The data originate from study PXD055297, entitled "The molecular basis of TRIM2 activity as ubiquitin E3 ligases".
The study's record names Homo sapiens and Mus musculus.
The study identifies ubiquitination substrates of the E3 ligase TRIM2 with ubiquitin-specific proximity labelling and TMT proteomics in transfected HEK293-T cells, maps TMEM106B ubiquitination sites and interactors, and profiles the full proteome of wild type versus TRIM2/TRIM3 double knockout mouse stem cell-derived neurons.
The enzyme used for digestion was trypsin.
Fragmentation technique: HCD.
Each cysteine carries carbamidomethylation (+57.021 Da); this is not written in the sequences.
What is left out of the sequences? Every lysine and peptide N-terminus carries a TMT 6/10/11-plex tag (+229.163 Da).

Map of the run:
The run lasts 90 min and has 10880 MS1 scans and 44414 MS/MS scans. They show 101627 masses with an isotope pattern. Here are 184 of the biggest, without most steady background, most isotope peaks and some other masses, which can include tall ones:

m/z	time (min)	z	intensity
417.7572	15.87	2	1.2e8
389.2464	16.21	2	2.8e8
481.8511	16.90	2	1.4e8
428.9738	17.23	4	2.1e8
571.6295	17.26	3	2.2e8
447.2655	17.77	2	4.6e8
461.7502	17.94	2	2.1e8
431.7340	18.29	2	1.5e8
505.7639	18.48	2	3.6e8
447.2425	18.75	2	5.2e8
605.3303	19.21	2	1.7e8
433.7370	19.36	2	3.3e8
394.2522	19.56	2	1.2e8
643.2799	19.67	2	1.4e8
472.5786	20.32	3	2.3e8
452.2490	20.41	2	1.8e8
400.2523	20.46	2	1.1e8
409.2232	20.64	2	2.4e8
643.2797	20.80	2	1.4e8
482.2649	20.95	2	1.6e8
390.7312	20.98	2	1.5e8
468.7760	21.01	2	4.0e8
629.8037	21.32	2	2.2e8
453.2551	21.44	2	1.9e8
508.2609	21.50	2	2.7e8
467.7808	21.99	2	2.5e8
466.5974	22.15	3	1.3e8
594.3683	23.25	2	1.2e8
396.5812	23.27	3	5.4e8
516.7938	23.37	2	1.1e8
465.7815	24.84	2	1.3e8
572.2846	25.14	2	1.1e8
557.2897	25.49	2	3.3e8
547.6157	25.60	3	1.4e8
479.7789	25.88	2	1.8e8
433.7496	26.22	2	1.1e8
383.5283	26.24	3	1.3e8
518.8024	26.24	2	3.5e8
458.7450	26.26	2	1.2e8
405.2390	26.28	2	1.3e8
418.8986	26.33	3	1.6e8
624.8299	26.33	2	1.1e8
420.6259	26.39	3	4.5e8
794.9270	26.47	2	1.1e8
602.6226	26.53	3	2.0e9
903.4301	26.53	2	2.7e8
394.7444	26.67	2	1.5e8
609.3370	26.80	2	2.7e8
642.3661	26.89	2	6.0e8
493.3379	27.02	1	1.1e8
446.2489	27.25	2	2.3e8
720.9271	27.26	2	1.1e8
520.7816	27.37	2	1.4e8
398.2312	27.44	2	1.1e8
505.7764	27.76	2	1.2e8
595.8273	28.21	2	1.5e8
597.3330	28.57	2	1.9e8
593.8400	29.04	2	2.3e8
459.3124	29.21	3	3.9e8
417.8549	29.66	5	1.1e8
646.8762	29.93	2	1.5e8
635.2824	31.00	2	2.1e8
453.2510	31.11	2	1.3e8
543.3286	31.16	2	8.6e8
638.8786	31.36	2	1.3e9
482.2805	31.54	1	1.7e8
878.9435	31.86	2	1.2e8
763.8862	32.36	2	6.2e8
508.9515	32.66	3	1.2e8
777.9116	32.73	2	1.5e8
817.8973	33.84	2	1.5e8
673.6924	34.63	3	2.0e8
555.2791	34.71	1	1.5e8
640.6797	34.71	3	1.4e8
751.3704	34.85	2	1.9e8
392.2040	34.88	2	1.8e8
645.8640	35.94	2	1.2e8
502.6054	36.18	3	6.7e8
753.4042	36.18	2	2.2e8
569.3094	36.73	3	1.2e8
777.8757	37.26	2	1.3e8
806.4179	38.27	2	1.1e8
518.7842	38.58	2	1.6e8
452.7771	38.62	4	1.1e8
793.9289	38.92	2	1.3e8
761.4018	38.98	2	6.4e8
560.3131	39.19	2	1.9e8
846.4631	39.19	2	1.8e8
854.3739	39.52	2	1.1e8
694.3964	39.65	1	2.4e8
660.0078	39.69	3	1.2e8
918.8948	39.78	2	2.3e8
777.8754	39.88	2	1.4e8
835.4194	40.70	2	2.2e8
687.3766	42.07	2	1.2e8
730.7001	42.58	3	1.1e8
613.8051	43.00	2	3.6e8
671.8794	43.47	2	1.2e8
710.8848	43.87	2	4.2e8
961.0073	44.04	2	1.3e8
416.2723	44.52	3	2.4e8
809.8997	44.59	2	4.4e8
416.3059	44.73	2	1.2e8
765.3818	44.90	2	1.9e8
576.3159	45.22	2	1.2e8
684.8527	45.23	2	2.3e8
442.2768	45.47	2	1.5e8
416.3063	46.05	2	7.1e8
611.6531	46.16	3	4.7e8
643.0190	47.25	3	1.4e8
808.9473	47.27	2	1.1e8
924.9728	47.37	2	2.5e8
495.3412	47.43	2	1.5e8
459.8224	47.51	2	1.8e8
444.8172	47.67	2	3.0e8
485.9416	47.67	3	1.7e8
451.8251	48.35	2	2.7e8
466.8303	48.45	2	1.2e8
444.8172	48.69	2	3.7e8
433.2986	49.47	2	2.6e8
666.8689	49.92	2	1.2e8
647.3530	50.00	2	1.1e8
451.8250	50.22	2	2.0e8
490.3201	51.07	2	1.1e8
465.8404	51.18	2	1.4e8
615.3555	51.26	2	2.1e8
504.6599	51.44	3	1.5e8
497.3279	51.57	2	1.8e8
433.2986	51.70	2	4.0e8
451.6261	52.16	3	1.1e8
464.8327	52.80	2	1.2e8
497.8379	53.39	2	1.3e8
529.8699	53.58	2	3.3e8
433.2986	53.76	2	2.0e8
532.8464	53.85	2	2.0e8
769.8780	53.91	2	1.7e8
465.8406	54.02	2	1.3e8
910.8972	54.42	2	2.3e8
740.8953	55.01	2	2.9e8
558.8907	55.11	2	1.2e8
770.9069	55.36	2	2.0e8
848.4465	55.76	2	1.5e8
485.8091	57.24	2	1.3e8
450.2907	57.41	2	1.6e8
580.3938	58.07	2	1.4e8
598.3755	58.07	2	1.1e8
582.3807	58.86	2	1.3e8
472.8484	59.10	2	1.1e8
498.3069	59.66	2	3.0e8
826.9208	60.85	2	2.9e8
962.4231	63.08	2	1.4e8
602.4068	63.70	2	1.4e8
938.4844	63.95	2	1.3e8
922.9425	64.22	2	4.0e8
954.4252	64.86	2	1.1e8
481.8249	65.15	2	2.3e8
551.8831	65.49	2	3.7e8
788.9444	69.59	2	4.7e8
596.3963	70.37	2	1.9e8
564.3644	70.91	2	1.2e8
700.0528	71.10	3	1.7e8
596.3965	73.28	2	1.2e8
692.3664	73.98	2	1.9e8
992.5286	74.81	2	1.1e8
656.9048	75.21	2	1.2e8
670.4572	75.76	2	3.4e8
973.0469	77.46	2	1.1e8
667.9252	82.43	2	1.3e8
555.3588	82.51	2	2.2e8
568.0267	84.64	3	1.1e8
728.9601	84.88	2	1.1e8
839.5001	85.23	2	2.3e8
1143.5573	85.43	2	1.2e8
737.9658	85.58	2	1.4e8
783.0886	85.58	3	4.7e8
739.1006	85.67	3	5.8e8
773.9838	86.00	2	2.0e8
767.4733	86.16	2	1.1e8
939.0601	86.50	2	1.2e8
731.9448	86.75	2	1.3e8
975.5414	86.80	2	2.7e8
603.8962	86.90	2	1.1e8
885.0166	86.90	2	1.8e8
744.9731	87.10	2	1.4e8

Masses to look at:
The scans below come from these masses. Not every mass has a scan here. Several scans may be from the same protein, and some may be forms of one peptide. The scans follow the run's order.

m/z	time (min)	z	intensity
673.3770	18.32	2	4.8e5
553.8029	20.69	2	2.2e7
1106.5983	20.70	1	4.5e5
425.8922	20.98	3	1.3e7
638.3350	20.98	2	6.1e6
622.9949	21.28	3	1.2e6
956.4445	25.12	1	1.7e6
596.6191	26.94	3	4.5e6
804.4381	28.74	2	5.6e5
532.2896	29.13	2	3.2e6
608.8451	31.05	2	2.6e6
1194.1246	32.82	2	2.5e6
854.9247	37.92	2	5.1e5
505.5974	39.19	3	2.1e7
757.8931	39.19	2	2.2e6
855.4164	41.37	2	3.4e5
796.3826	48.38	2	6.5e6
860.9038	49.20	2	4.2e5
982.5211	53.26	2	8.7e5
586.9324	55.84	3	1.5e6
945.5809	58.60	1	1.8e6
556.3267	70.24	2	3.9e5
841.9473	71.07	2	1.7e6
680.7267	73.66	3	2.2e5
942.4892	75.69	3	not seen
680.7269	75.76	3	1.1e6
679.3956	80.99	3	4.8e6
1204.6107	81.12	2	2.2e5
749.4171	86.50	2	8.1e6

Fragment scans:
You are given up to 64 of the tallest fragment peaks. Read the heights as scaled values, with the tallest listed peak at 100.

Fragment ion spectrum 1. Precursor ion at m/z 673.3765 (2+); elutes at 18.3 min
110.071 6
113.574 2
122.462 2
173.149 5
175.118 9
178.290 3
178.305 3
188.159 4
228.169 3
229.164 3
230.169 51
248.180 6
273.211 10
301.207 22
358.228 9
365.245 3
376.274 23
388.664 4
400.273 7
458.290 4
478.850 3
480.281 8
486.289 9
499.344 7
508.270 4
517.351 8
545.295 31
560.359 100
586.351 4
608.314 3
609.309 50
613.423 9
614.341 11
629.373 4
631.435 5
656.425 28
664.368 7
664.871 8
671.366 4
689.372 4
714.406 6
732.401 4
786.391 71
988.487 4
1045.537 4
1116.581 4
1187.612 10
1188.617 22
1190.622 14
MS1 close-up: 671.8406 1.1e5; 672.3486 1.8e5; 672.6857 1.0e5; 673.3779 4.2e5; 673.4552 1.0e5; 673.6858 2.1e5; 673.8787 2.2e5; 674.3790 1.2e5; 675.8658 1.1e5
Matched peaks: 376.274 is y1+; 560.359 is y3+; 732.401 is y5+; 1045.537 is y8+; 301.207 is b1+; 358.228 is b2+; 486.289 is b3+; 614.341 is b4+; 671.366 is b5+; 786.391 is b6+; 273.211 is a1+; 458.290 is a3+; 586.351 is a4+; 664.368 is prec-H2O++; 230.169 is whole tag; 664.871 is prec-H2O++ isotope
Proposed sequence: AGQQGDPSK
Match confidence: near certain
Could also be: nothing close
From: Fanconi anemia group I protein homolog (Fanci, Q8K368)

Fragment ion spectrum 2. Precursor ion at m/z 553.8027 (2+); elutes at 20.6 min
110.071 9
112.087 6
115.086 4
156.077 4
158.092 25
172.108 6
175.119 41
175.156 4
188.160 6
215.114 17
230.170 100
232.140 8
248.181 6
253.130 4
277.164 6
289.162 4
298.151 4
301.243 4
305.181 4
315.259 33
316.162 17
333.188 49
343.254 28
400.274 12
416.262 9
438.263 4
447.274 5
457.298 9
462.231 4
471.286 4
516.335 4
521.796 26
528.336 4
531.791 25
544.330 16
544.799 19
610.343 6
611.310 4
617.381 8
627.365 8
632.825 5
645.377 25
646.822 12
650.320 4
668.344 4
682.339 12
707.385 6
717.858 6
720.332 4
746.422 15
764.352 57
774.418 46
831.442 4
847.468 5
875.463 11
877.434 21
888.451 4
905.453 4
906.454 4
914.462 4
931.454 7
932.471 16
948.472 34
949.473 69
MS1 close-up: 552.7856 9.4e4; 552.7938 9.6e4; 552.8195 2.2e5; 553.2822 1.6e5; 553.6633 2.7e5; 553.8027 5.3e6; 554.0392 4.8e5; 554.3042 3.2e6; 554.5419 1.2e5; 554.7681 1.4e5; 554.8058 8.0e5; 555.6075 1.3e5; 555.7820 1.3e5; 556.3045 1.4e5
Matched peaks: 175.119 is y1+; 232.140 is y2+; 333.188 is y3+; 462.231 is y4+; 764.352 is y8+; 343.254 is b1+; 400.274 is b2+; 457.298 is b3+; 544.330 is b4+; 645.377 is b5+; 774.418 is b6+; 875.463 is b7+; 158.092 is y1-NH3+; 215.114 is y2-NH3+; 316.162 is y3-NH3+; 627.365 is b5-H2O+; 315.259 is a1+; 516.335 is a4+; 617.381 is a5+; 746.422 is a6+; 847.468 is a7+; 544.799 is prec-H2O++; 112.087 is imm(R-NH3); 230.170 is whole tag
Proposed sequence: IGGSTETGR
Match confidence: near certain
Could also be: nothing close
From: Dolichyl-diphosphooligosaccharide--protein glycosyltransferase subunit STT3A (Stt3a, P46978)

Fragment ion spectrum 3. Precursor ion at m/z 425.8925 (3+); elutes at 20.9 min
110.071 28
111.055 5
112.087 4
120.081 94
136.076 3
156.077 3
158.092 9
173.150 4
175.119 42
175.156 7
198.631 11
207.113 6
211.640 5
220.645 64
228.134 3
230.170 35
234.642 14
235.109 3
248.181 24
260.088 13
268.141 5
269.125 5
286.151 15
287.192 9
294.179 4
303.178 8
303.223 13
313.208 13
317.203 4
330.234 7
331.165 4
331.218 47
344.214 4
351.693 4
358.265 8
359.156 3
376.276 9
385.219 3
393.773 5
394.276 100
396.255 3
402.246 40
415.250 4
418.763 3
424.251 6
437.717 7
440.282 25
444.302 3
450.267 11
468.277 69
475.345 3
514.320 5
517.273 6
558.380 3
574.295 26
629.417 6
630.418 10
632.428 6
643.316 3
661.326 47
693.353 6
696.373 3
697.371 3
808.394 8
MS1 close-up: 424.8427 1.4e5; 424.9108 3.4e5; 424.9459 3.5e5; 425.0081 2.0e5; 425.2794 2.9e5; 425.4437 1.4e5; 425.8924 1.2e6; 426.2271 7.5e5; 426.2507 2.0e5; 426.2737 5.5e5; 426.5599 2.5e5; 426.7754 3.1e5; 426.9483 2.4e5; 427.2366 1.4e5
Matched peaks: 175.119 is y1+; 303.178 is y2+; 402.246 is y3+; 517.273 is y4+; 574.295 is y5+; 661.326 is y6+; 331.165 is y6++; 808.394 is y7+; 331.218 is b1+; 468.277 is b2+; 234.642 is b2++; 351.693 is b4++; 437.717 is b6++; 158.092 is y1-NH3+; 286.151 is y2-NH3+; 385.219 is y3-NH3+; 643.316 is y6-H2O+; 450.267 is b2-H2O+; 303.223 is a1+; 440.282 is a2+; 207.113 is internal FS-CO; 228.134 is internal VQ; 235.109 is internal FS; 260.088 is internal SGD; 359.156 is internal SGDV; 110.071 is imm(H); 112.087 is imm(R-NH3); 120.081 is imm(F); 230.170 is whole tag
Proposed sequence: THFSGDVQR
Match confidence: near certain
Could also be: nothing close
From: Catalase (CAT, P00432, Bos taurus), a common contaminant

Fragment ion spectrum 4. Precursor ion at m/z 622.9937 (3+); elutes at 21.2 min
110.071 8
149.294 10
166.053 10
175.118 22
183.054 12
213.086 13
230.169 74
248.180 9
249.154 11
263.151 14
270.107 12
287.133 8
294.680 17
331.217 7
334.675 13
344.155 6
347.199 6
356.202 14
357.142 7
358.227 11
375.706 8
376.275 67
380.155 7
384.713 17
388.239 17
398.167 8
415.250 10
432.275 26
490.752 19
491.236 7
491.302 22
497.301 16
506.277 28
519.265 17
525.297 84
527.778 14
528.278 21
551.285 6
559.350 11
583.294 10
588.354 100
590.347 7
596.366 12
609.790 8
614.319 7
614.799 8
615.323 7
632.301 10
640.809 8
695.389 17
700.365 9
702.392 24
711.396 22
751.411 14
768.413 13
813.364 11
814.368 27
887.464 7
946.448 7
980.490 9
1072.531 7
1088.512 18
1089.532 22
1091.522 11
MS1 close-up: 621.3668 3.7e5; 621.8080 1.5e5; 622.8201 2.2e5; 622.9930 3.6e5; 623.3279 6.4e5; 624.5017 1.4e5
Matched peaks: 376.275 is y1+; 491.302 is y2+; 588.354 is y3+; 294.680 is y3++; 702.392 is y4+; 331.217 is b1+; 388.239 is b2+; 525.297 is b3+; 263.151 is b3++; 711.396 is b5+; 356.202 is b5++; 768.413 is b6+; 384.713 is b6++; 980.490 is b8+; 490.752 is b8++; 519.265 is b9++; 583.294 is b10++; 347.199 is b5-H2O++; 375.706 is b6-H2O++; 497.301 is a3+; 213.086 is internal PD; 270.107 is internal GPD; 357.142 is internal SGPD; 398.167 is internal PDGQ; 110.071 is imm(H); 230.169 is whole tag
Proposed sequence: TGHVSGPDGQNPDK
Match confidence: near certain
Could also be: nothing close
From: Fanconi anemia group I protein homolog (Fanci, Q8K368)

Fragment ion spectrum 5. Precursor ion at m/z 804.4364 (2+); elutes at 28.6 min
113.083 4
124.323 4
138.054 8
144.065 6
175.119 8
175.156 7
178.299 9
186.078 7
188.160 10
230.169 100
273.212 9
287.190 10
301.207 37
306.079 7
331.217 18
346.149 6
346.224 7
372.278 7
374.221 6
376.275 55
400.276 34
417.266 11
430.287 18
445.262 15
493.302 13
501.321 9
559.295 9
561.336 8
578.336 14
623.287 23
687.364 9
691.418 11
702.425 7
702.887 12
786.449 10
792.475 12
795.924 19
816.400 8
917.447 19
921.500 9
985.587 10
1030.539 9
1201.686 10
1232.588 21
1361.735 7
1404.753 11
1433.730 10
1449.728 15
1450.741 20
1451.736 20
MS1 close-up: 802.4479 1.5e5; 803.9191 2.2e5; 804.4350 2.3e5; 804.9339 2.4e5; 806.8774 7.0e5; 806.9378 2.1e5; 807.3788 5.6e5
Matched peaks: 376.275 is y1+; 578.336 is y3+; 691.418 is y4+; 792.475 is y5+; 921.500 is y6+; 287.190 is b1+; 374.221 is b2+; 445.262 is b3+; 559.295 is b4+; 687.364 is b5+; 816.400 is b6+; 917.447 is b7+; 1030.539 is b8+; 1232.588 is b10+; 346.224 is a2+; 417.266 is a3+; 795.924 is prec-NH3++; 230.169 is whole tag
Proposed sequence: GSANQETLSDK
Match confidence: near certain
Could also be: nothing close
From: Fanconi anemia group I protein homolog (Fanci, Q8K368)

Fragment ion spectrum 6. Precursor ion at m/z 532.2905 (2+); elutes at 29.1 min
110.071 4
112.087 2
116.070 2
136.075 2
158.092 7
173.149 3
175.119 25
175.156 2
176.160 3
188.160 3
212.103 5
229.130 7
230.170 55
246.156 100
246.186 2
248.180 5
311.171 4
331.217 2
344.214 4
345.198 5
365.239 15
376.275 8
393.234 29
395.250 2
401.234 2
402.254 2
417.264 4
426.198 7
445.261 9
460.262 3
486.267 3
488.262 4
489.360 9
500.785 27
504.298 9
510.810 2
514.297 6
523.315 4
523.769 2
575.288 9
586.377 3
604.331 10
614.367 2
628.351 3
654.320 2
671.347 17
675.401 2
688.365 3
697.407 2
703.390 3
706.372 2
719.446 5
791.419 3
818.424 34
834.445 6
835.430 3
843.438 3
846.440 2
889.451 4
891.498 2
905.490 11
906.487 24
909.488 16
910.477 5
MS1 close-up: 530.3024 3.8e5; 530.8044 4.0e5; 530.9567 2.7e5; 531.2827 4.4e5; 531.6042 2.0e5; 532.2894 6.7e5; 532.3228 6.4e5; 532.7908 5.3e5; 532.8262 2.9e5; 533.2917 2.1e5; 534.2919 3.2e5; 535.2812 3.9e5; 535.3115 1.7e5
Matched peaks: 175.119 is y1+; 246.156 is y2+; 671.347 is y6+; 393.234 is b1+; 604.331 is b3+; 703.390 is b4+; 818.424 is b5+; 158.092 is y1-NH3+; 229.130 is y2-NH3+; 654.320 is y6-NH3+; 365.239 is a1+; 675.401 is a4+; 212.103 is internal PN; 311.171 is internal PNV; 426.198 is internal PNVD; 112.087 is imm(R-NH3); 136.075 is imm(Y); 230.170 is whole tag
Proposed sequence: YPNVDAR
Match confidence: very likely
Could also be: nothing close
From: Ceramide glucosyltransferase (Ugcg, O88693)

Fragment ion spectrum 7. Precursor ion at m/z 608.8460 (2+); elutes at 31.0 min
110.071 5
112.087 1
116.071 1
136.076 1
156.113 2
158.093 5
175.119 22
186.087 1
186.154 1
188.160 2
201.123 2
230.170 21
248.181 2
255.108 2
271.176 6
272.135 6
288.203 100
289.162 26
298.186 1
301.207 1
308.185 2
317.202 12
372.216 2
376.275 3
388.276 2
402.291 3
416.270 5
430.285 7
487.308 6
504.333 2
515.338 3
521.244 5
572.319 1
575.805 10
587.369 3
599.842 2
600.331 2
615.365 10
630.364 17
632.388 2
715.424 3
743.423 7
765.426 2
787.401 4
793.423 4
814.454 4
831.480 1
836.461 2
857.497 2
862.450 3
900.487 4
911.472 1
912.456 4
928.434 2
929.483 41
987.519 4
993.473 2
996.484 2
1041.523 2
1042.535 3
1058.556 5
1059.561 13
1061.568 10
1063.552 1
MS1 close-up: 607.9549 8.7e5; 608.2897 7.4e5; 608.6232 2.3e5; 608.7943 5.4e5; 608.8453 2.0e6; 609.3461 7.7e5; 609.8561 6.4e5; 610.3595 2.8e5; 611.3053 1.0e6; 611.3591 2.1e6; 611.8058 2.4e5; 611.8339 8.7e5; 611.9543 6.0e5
Matched peaks: 175.119 is y1+; 288.203 is y2+; 787.401 is y7+; 900.487 is y8+; 317.202 is b1+; 430.285 is b2+; 487.308 is b3+; 615.365 is b4+; 743.423 is b5+; 814.454 is b6+; 929.483 is b7+; 158.093 is y1-NH3+; 271.176 is y2-NH3+; 911.472 is b7-H2O+; 912.456 is b7-NH3+; 402.291 is a2+; 587.369 is a4+; 715.424 is a5+; 599.842 is prec-H2O++; 600.331 is prec-NH3++; 186.087 is internal GQ; 112.087 is imm(R-NH3); 230.170 is whole tag
Proposed sequence: SLGQQADIR
Match confidence: near certain
Could also be: nothing close
From: Fanconi anemia group I protein homolog (Fanci, Q8K368)

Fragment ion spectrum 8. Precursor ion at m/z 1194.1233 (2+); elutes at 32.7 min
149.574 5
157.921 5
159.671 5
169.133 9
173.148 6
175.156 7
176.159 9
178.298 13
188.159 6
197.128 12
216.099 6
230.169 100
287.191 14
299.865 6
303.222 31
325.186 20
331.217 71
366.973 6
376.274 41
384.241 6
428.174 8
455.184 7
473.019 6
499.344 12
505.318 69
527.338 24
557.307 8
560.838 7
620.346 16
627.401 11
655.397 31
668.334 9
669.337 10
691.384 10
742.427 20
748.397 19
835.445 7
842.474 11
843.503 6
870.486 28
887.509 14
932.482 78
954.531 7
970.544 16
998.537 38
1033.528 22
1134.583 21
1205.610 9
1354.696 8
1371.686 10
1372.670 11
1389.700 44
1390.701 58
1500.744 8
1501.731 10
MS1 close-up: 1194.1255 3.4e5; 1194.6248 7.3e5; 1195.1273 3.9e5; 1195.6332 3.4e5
Matched peaks: 376.274 is y1+; 505.318 is y2+; 620.346 is y3+; 691.384 is y4+; 748.397 is y5+; 835.445 is y6+; 932.482 is y7+; 1033.528 is y8+; 1134.583 is y9+; 1205.610 is y10+; 1389.700 is y12+; 331.217 is b1+; 527.338 is b3+; 655.397 is b4+; 742.427 is b5+; 870.486 is b6+; 998.537 is b7+; 1354.696 is b11+; 1371.686 is y12-H2O+; 1372.670 is y12-NH3+; 1500.744 is y13-NH3+; 303.222 is a1+; 499.344 is a3+; 627.401 is a4+; 970.544 is a7+; 169.133 is internal PV-CO; 197.128 is internal PV; 216.099 is internal QS; 325.186 is internal PVQ; 428.174 is internal PSGAD; 668.334 is internal PVQSQQ; 230.169 is whole tag; 1390.701 is y12+ isotope
Proposed sequence: TPVQSQQPSATTPSGADEK
Match confidence: near certain
Could also be: nothing close
From: 26S proteasome non-ATPase regulatory subunit 2 (Psmd2, Q8VDM4)

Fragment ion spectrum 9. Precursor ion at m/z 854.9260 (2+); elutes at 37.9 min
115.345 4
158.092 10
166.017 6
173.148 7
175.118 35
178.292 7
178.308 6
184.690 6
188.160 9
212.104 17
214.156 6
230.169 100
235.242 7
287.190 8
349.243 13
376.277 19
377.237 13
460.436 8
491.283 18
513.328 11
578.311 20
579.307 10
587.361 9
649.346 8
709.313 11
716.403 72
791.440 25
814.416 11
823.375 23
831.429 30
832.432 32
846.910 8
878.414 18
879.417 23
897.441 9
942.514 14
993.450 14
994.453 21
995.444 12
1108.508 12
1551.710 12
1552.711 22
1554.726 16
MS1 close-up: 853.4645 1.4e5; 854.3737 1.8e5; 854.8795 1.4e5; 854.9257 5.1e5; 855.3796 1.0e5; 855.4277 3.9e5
Matched peaks: 175.118 is y1+; 716.403 is y6+; 831.429 is y7+; 377.237 is b1+; 491.283 is b2+; 578.311 is b3+; 649.346 is b4+; 878.414 is b6+; 993.450 is b7+; 158.092 is y1-NH3+; 349.243 is a1+; 230.169 is whole tag
Proposed sequence: FNSANDDNVTQVR
Match confidence: near certain
Could also be: nothing close
From: Catalase (CAT, P00432, Bos taurus), a common contaminant

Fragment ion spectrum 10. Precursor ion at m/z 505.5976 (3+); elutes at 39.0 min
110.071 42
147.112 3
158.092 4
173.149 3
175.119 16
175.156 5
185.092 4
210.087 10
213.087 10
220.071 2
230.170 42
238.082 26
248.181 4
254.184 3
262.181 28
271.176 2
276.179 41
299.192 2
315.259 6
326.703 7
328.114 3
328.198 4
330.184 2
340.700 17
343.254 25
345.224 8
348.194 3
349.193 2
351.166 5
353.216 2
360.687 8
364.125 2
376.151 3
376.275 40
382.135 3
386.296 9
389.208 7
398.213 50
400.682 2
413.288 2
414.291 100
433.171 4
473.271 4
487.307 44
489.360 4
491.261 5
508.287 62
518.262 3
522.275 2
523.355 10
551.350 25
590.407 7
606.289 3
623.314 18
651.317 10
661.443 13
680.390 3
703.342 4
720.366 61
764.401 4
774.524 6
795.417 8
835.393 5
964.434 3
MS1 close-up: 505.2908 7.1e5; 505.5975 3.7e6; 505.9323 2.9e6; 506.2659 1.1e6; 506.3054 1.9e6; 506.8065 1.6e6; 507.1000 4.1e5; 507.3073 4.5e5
Matched peaks: 175.119 is y1+; 345.224 is y3+; 508.287 is y4+; 623.314 is y5+; 720.366 is y6+; 360.687 is y6++; 835.393 is y7+; 964.434 is y8+; 343.254 is b1+; 414.291 is b2+; 551.350 is b3+; 276.179 is b3++; 680.390 is b4+; 340.700 is b4++; 795.417 is b5+; 398.213 is b5++; 158.092 is y1-NH3+; 271.176 is y2-NH3+; 328.198 is y3-NH3+; 491.261 is y4-NH3+; 606.289 is y5-NH3+; 703.342 is y6-NH3+; 389.208 is b5-H2O++; 315.259 is a1+; 386.296 is a2+; 523.355 is a3+; 185.092 is internal DP-CO; 213.087 is internal DP; 328.114 is internal DPD; 364.125 is internal HED-H2O; 376.151 is internal PDY; 382.135 is internal HED; 433.171 is internal PDYG; 110.071 is imm(H); 230.170 is whole tag
Proposed sequence: LAHEDPDYGLR
Match confidence: near certain
Could also be: nothing close
From: Catalase (CAT, P00432, Bos taurus), a common contaminant

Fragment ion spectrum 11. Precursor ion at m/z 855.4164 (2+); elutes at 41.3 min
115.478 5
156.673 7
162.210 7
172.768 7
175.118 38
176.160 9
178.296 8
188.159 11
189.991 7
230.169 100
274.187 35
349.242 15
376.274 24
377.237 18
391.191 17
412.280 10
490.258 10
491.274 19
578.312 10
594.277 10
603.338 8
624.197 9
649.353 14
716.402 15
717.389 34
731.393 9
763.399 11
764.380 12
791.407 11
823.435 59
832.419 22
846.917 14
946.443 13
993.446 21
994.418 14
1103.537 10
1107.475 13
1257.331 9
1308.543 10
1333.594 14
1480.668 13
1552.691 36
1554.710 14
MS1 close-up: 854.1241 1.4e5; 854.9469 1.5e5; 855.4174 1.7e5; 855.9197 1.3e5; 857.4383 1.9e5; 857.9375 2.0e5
Against scan 9, this peptide measures about 0.98 Da heavier. Recurring here: scan 9's b1+, b2+, b3+, b4+, b7+ and y1+. Moved by the same mass: scan 9's y6+ to 717.389, y7+ to 832.419.
Matched peaks: 175.118 is y1+; 274.187 is y2+; 603.338 is y5+; 717.389 is y6+; 832.419 is y7+; 1333.594 is y12+; 377.237 is b1+; 491.274 is b2+; 578.312 is b3+; 649.353 is b4+; 763.399 is b5+; 993.446 is b7+; 1107.475 is b8+; 349.242 is a1+; 846.917 is prec-NH3++; 230.169 is whole tag
Proposed sequence: FNSANDDNVTQ(deam)VR
Match confidence: very likely
Could also be: nothing close
From: Catalase (CAT, P00432, Bos taurus), a common contaminant

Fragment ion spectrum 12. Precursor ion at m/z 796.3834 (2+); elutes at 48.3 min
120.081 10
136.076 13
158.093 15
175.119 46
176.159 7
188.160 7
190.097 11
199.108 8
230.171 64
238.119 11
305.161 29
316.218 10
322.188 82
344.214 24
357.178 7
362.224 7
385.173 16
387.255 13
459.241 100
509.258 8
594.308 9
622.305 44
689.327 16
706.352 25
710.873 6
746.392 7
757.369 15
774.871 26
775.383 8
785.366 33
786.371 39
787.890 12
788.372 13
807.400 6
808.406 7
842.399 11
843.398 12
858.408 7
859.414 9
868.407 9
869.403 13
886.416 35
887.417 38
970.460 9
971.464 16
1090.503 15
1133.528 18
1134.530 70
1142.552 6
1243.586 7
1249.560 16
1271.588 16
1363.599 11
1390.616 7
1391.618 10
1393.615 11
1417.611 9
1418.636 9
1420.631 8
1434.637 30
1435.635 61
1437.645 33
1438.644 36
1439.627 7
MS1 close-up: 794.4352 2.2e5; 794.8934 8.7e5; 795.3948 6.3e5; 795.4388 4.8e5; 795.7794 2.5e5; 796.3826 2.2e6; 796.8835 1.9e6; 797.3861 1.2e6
Matched peaks: 175.119 is y1+; 322.188 is y2+; 706.352 is y6+; 807.400 is y7+; 970.460 is y8+; 1133.528 is y9+; 344.214 is b1+; 459.241 is b2+; 622.305 is b3+; 785.366 is b4+; 886.416 is b5+; 158.093 is y1-NH3+; 305.161 is y2-NH3+; 689.327 is y6-NH3+; 868.407 is b5-H2O+; 316.218 is a1+; 594.308 is a3+; 757.369 is a4+; 199.108 is internal TP; 357.178 is internal TPTG; 385.173 is internal PTGE; 120.081 is imm(F); 136.076 is imm(Y); 230.171 is whole tag; 887.417 is b5+ isotope
Proposed sequence: NDYYTPTGEFR
Match confidence: near certain
Could also be: nothing close
From: Dolichyl-diphosphooligosaccharide--protein glycosyltransferase subunit STT3A (Stt3a, P46978)

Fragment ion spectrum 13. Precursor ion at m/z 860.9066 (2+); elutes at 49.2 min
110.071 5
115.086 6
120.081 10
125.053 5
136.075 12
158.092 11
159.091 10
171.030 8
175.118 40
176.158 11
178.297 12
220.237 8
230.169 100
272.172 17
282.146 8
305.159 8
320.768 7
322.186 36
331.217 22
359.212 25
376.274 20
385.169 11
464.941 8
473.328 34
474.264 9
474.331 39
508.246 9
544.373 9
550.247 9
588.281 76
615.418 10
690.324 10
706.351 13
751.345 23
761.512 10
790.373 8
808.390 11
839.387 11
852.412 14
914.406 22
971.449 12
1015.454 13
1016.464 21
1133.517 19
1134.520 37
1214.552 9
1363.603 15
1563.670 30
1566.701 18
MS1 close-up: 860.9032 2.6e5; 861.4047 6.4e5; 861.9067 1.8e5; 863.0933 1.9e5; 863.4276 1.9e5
Compared with scan 12, this peptide measures about 129.05 Da heavier. The peaks in common include that scan's y1+, y2+, y6+ and y9+. Moved by the same mass: scan 12's b2+ to 588.281 (b3+ here), b3+ to 751.345 (b4+ here), b4+ to 914.406 (b5+ here), b5+ to 1015.454 (b6+ here).
Matched peaks: 175.118 is y1+; 322.186 is y2+; 508.246 is y4+; 706.351 is y6+; 1133.517 is y9+; 359.212 is b1+; 588.281 is b3+; 751.345 is b4+; 914.406 is b5+; 1015.454 is b6+; 158.092 is y1-NH3+; 305.159 is y2-NH3+; 790.373 is y7-NH3+; 331.217 is a1+; 385.169 is internal PTGE; 120.081 is imm(F); 136.075 is imm(Y); 230.169 is whole tag
Proposed sequence: ENDYYTPTGEFR
Match confidence: near certain
Could also be: nothing close
From: Dolichyl-diphosphooligosaccharide--protein glycosyltransferase subunit STT3A (Stt3a, P46978)

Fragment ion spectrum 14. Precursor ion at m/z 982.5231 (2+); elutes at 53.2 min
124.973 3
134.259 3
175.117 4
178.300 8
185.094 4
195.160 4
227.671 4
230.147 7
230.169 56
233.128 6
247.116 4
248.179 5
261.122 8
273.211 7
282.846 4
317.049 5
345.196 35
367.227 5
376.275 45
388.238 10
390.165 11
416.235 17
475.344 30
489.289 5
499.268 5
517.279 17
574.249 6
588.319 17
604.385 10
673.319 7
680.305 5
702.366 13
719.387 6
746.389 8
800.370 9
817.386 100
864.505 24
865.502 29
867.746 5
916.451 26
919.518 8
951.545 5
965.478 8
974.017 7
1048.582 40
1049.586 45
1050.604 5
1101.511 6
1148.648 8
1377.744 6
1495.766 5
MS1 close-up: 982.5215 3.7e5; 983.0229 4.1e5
Matched peaks: 376.275 is y1+; 475.344 is y2+; 604.385 is y3+; 864.505 is y5+; 951.545 is y6+; 1048.582 is y7+; 345.196 is b1+; 416.235 is b2+; 517.279 is b3+; 588.319 is b4+; 702.366 is b5+; 817.386 is b6+; 916.451 is b7+; 499.268 is b3-H2O+; 800.370 is b6-NH3+; 388.238 is a2+; 489.289 is a3+; 974.017 is prec-NH3++; 233.128 is internal PY-CO; 261.122 is internal PY; 390.165 is internal PYE; 574.249 is internal PSPYE; 673.319 is internal PSPYEV; 230.169 is whole tag; 1049.586 is y7+ isotope
Proposed sequence: DATANDVPSPYEVK
Match confidence: near certain
Could also be: nothing close
From: Protein disulfide-isomerase A3 (Pdia3, P27773)

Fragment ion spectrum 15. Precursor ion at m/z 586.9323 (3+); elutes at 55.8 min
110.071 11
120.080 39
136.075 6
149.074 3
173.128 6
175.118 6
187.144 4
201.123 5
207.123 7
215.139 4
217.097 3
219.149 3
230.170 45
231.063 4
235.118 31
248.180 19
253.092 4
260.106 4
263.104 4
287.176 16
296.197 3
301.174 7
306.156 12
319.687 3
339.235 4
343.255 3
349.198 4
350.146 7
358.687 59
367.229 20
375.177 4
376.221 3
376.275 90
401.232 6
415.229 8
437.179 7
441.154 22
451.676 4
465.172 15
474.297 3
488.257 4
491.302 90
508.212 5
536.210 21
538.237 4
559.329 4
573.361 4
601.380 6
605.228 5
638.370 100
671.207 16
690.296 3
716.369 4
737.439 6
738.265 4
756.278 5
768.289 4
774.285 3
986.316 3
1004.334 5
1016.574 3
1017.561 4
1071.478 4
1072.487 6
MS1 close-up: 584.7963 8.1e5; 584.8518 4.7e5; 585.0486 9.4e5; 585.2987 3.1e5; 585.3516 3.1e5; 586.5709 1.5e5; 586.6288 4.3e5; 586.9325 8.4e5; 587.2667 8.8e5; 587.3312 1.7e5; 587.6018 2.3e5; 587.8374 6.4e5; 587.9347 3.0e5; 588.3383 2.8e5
Matched peaks: no assignments
Proposed sequence: unknown

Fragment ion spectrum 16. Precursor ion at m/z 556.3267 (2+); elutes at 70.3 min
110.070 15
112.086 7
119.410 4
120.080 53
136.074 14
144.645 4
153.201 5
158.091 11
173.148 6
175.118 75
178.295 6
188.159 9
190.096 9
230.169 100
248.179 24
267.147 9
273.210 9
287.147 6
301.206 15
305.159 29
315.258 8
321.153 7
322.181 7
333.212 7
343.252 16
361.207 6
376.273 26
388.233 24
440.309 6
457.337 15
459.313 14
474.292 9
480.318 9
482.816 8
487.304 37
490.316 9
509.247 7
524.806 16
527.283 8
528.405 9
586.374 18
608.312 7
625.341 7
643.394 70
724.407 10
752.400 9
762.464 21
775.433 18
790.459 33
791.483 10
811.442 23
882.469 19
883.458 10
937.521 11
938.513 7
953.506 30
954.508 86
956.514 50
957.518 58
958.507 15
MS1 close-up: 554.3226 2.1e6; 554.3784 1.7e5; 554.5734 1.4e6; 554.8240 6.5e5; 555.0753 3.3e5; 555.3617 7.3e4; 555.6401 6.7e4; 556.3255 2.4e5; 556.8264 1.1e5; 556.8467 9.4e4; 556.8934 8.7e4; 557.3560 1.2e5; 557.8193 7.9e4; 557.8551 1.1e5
Matched peaks: 175.118 is y1+; 322.181 is y2+; 625.341 is y5+; 724.407 is y6+; 811.442 is y7+; 301.206 is b1+; 388.233 is b2+; 487.304 is b3+; 586.374 is b4+; 643.394 is b5+; 790.459 is b6+; 937.521 is b7+; 158.091 is y1-NH3+; 305.159 is y2-NH3+; 509.247 is y4-NH3+; 608.312 is y5-NH3+; 273.210 is a1+; 459.313 is a3+; 762.464 is a6+; 112.086 is imm(R-NH3); 120.080 is imm(F); 230.169 is whole tag
Proposed sequence: ASVVGFFR
Match confidence: near certain
Could also be: nothing close
From: Protein disulfide-isomerase A3 (Pdia3, P27773)

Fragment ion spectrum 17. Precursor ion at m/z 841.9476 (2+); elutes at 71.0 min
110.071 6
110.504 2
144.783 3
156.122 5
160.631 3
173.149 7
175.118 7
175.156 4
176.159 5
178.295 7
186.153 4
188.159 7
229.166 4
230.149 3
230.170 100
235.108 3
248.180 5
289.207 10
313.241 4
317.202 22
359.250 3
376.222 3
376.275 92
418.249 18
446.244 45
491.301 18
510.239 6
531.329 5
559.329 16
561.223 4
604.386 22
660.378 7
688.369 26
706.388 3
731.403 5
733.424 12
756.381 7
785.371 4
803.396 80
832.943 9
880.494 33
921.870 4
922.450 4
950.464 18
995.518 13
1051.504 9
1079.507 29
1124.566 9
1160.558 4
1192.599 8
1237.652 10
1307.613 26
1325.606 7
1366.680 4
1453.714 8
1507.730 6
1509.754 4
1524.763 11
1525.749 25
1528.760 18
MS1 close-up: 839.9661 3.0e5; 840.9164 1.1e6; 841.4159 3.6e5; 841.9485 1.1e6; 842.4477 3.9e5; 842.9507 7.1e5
Matched peaks: 376.275 is y1+; 491.301 is y2+; 604.386 is y3+; 733.424 is y4+; 880.494 is y5+; 995.518 is y6+; 1124.566 is y7+; 1237.652 is y8+; 1366.680 is y9+; 317.202 is b1+; 446.244 is b2+; 559.329 is b3+; 688.369 is b4+; 803.396 is b5+; 950.464 is b6+; 1079.507 is b7+; 1192.599 is b8+; 1307.613 is b9+; 359.250 is y1-NH3+; 289.207 is a1+; 418.249 is a2+; 531.329 is a3+; 660.378 is a4+; 832.943 is prec-H2O++; 230.170 is whole tag
Proposed sequence: SELEDFELDK
Match confidence: near certain
Could also be: nothing close
From: Fanconi anemia group I protein homolog (Fanci, Q8K368)

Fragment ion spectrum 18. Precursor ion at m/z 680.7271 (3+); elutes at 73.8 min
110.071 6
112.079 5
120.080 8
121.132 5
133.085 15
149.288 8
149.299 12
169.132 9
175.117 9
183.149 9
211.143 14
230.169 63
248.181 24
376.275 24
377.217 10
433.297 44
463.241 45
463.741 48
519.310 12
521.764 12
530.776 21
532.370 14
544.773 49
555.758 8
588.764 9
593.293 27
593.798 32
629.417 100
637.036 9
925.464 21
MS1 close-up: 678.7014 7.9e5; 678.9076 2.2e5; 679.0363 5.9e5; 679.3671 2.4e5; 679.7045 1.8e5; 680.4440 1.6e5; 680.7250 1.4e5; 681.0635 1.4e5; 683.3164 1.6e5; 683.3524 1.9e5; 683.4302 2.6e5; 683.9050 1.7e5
Matched peaks: 376.275 is y1+; 433.297 is y2+; 532.370 is y3+; 629.417 is y4+; 519.310 is b2+; 377.217 is b4++; 925.464 is b6+; 463.241 is b6++; 544.773 is b7++; 593.293 is b8++; 183.149 is internal PL-CO; 211.143 is internal PL; 110.071 is imm(H); 230.169 is whole tag; 463.741 is b6++ isotope; 593.798 is b8++ isotope
Proposed sequence: VW(kyn)PHGDYPLIPVGK
Match confidence: very likely
Could also be: nothing close
From: Catalase (CAT, P00432, Bos taurus), a common contaminant

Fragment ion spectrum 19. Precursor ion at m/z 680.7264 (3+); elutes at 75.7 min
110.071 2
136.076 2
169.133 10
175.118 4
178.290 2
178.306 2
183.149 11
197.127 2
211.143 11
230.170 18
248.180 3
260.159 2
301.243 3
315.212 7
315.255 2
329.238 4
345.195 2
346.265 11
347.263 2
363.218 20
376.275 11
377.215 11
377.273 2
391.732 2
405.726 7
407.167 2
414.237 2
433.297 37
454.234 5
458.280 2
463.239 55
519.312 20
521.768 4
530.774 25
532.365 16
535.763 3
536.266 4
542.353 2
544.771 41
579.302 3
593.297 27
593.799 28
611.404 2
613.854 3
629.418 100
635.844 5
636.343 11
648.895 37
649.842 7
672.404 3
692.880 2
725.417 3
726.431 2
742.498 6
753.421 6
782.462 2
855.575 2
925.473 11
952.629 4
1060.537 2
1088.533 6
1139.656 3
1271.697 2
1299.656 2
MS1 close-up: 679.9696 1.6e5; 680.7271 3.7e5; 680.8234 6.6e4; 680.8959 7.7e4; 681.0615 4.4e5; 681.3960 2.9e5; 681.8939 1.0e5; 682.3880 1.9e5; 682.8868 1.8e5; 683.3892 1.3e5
The same precursor as scan 18, but 2 min later. Shared peaks include scan 18's b6+, b6++, b7++, b8++, y1+, y2+, y3+ and y4+.
Matched peaks: 376.275 is y1+; 433.297 is y2+; 532.365 is y3+; 629.418 is y4+; 315.212 is y4++; 742.498 is y5+; 952.629 is y7+; 329.238 is b1+; 519.312 is b2+; 753.421 is b4+; 377.215 is b4++; 405.726 is b5++; 925.473 is b6+; 463.239 is b6++; 1088.533 is b7+; 544.771 is b7++; 593.297 is b8++; 649.842 is b9++; 611.404 is y4-H2O+; 454.234 is b6-H2O++; 535.763 is b7-H2O++; 301.243 is a1+; 1060.537 is a7+; 169.133 is internal PV-CO; 183.149 is internal PL-CO; 197.127 is internal PV; 211.143 is internal PL; 407.167 is internal PHGD; 110.071 is imm(H); 136.076 is imm(Y); 230.170 is whole tag; 593.799 is b8++ isotope
Proposed sequence: VW(kyn)PHGDYPLIPVGK
Match confidence: very likely
Could also be: nothing close
From: Catalase (CAT, P00432, Bos taurus), a common contaminant

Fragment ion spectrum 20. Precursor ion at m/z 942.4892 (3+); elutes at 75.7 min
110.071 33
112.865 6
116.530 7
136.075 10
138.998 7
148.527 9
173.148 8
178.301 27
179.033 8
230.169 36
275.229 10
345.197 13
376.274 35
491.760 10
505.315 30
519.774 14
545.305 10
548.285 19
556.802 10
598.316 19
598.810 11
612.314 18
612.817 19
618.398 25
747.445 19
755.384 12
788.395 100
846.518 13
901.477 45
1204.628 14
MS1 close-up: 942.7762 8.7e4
Matched peaks: 376.274 is y1+; 505.315 is y2+; 618.398 is y3+; 747.445 is y4+; 846.518 is y5+; 1204.628 is y8+; 345.197 is b1+; 545.305 is b3+; 788.395 is b5+; 901.477 is b6+; 519.774 is b7++; 548.285 is b8++; 612.314 is b9++; 110.071 is imm(H); 230.169 is whole tag; 612.817 is b9++ isotope
Proposed sequence: DLSQDIHGQLGDIDQDVEIEK
Match confidence: near certain
Could also be: nothing close
From: Fanconi anemia group I protein homolog (Fanci, Q8K368)

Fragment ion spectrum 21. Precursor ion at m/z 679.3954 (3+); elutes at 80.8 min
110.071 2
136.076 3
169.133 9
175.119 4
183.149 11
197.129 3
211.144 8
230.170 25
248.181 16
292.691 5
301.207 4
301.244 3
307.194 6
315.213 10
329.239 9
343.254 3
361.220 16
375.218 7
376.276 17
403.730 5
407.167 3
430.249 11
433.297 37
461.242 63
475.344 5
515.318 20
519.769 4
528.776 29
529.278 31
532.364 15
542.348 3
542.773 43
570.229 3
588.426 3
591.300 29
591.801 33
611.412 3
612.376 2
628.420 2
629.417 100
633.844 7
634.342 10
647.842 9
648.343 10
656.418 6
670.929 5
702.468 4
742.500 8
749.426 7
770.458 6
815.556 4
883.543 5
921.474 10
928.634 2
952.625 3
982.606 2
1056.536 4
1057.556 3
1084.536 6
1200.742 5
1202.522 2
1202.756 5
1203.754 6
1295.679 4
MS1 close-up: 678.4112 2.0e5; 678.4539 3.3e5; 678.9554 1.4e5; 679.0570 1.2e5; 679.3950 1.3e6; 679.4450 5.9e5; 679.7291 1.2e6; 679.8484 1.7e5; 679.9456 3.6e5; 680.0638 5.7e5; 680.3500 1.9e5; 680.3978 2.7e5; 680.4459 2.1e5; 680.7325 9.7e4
Compared with scan 19, this peptide measures about 3.99 Da lighter. Recurring here: scan 19's b1+, y1+, y2+, y3+, y4+, y4++ and y5+. Moved by the same mass, divided by the ion's charge: that scan's b2+ to 515.318, b4+ to 749.426, b4++ to 375.218, b5++ to 403.730, b6+ to 921.474.
Matched peaks: 376.276 is y1+; 433.297 is y2+; 532.364 is y3+; 629.417 is y4+; 315.213 is y4++; 742.500 is y5+; 329.239 is b1+; 515.318 is b2+; 612.376 is b3+; 749.426 is b4+; 375.218 is b4++; 403.730 is b5++; 921.474 is b6+; 461.242 is b6++; 1084.536 is b7+; 542.773 is b7++; 591.300 is b8++; 647.842 is b9++; 611.412 is y4-H2O+; 301.244 is a1+; 169.133 is internal PV-CO; 183.149 is internal PL-CO; 197.129 is internal PV; 211.144 is internal PL; 407.167 is internal PHGD; 570.229 is internal PHGDY; 110.071 is imm(H); 136.076 is imm(Y); 230.170 is whole tag; 591.801 is b8++ isotope; 648.343 is b9++ isotope
Proposed sequence: VWPHGDYPLIPVGK
Match confidence: near certain
Could also be: nothing close
From: Catalase (CAT, P00432, Bos taurus), a common contaminant

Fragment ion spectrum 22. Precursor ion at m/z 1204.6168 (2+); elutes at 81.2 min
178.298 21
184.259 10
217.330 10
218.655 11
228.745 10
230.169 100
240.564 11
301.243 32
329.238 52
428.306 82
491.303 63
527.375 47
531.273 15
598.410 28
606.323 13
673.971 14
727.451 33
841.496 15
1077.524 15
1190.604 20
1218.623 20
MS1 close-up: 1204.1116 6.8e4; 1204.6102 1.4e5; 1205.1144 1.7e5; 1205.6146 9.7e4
Matched peaks: 491.303 is y2+; 606.323 is y3+; 1077.524 is y7+; 1190.604 is y8+; 329.238 is b1+; 428.306 is b2+; 527.375 is b3+; 598.410 is b4+; 727.451 is b5+; 841.496 is b6+; 1218.623 is b9+; 301.243 is a1+; 230.169 is whole tag
Proposed sequence: VVVAENFDDIVNEEDKD
Match confidence: near certain
Could also be: nothing close
From: Protein disulfide-isomerase A3 (Pdia3, P27773)

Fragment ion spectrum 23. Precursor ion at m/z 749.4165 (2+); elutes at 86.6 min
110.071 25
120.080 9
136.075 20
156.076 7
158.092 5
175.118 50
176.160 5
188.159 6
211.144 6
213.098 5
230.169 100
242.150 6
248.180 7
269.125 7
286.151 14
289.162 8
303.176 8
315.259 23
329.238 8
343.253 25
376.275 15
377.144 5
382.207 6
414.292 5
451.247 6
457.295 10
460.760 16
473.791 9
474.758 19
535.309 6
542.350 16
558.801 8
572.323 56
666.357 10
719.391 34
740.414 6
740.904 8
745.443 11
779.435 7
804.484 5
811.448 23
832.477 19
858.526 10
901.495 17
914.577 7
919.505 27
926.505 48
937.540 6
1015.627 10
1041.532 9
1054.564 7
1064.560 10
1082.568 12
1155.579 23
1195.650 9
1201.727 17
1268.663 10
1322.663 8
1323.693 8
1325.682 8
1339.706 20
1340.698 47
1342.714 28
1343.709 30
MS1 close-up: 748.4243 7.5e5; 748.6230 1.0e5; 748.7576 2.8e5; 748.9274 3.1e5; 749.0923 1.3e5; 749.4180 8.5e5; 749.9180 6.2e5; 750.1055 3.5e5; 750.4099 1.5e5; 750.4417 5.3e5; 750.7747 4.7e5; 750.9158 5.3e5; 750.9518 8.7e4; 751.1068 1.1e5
Matched peaks: 175.118 is y1+; 303.176 is y2+; 666.357 is y5+; 779.435 is y6+; 926.505 is y7+; 1041.532 is y8+; 1155.579 is y9+; 343.253 is b1+; 457.295 is b2+; 572.323 is b3+; 719.391 is b4+; 832.477 is b5+; 919.505 is b6+; 1082.568 is b7+; 1195.650 is b8+; 158.092 is y1-NH3+; 286.151 is y2-NH3+; 901.495 is b6-H2O+; 1064.560 is b7-H2O+; 315.259 is a1+; 804.484 is a5+; 740.414 is prec-H2O++; 740.904 is prec-NH3++; 242.150 is internal LQ; 377.144 is internal NDF; 120.080 is imm(F); 136.075 is imm(Y); 230.169 is whole tag
Proposed sequence: LNDFISYLQR
Match confidence: near certain
Could also be: nothing close
From: Protein disulfide-isomerase A3 (Pdia3, P27773)

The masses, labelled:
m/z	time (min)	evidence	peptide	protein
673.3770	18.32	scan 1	AGQQGDPSK	Fanci
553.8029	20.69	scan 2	IGGSTETGR	Stt3a
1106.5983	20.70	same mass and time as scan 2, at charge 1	IGGSTETGR	Stt3a
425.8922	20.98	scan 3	THFSGDVQR	CAT of Bos taurus, a contaminant
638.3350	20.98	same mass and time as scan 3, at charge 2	THFSGDVQR	CAT of Bos taurus, a contaminant
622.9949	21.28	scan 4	TGHVSGPDGQNPDK	Fanci
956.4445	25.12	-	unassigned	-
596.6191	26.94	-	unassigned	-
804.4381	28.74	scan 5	GSANQETLSDK	Fanci
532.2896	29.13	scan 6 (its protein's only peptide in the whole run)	YPNVDAR	Ugcg (rests on one peptide)
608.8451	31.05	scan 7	SLGQQADIR	Fanci
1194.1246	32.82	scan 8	TPVQSQQPSATTPSGADEK	Psmd2
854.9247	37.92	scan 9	FNSANDDNVTQVR	CAT of Bos taurus, a contaminant
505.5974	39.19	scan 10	LAHEDPDYGLR	CAT of Bos taurus, a contaminant
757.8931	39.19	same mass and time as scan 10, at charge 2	LAHEDPDYGLR	CAT of Bos taurus, a contaminant
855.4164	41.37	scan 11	FNSANDDNVTQ(deam)VR	CAT of Bos taurus, a contaminant
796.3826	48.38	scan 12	NDYYTPTGEFR	Stt3a
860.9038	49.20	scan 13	ENDYYTPTGEFR	Stt3a
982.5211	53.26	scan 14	DATANDVPSPYEVK	Pdia3
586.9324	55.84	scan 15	unassigned	-
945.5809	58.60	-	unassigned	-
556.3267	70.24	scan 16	ASVVGFFR	Pdia3
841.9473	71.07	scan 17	SELEDFELDK	Fanci
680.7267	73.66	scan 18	VW(kyn)PHGDYPLIPVGK	CAT of Bos taurus, a contaminant
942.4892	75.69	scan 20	DLSQDIHGQLGDIDQDVEIEK	Fanci
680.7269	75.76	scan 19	VW(kyn)PHGDYPLIPVGK	CAT of Bos taurus, a contaminant
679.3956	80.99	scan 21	VWPHGDYPLIPVGK	CAT of Bos taurus, a contaminant
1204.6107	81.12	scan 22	VVVAENFDDIVNEEDKD	Pdia3
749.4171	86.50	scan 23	LNDFISYLQR	Pdia3

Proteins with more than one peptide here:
- Scans 1, 4, 5, 7, 17 and 20: 6 peptides of Fanconi anemia group I protein homolog (Fanci, Q8K368). These scans cover residues 295-303, 593-601, 715-724, 855-868, 1044-1064 and 1104-1114 of its 1330 residues.
- Scans 2, 12 and 13: 3 peptides of Dolichyl-diphosphooligosaccharide--protein glycosyltransferase subunit STT3A (Stt3a, P46978). These scans cover residues 602-610 and 614-625 of its 705 residues.
- Scans 3, 9, 10, 11, 18, 19 and 21: 4 peptides of Catalase (CAT, P00432, Bos taurus), a common contaminant. These scans cover residues 253-263, 302-315 and 423-444 of its 527 residues.
- Scans 14, 16, 22 and 23: 4 peptides of Protein disulfide-isomerase A3 (Pdia3, P27773). These scans cover residues 154-161, 380-396, 435-448 and 473-482 of its 505 residues.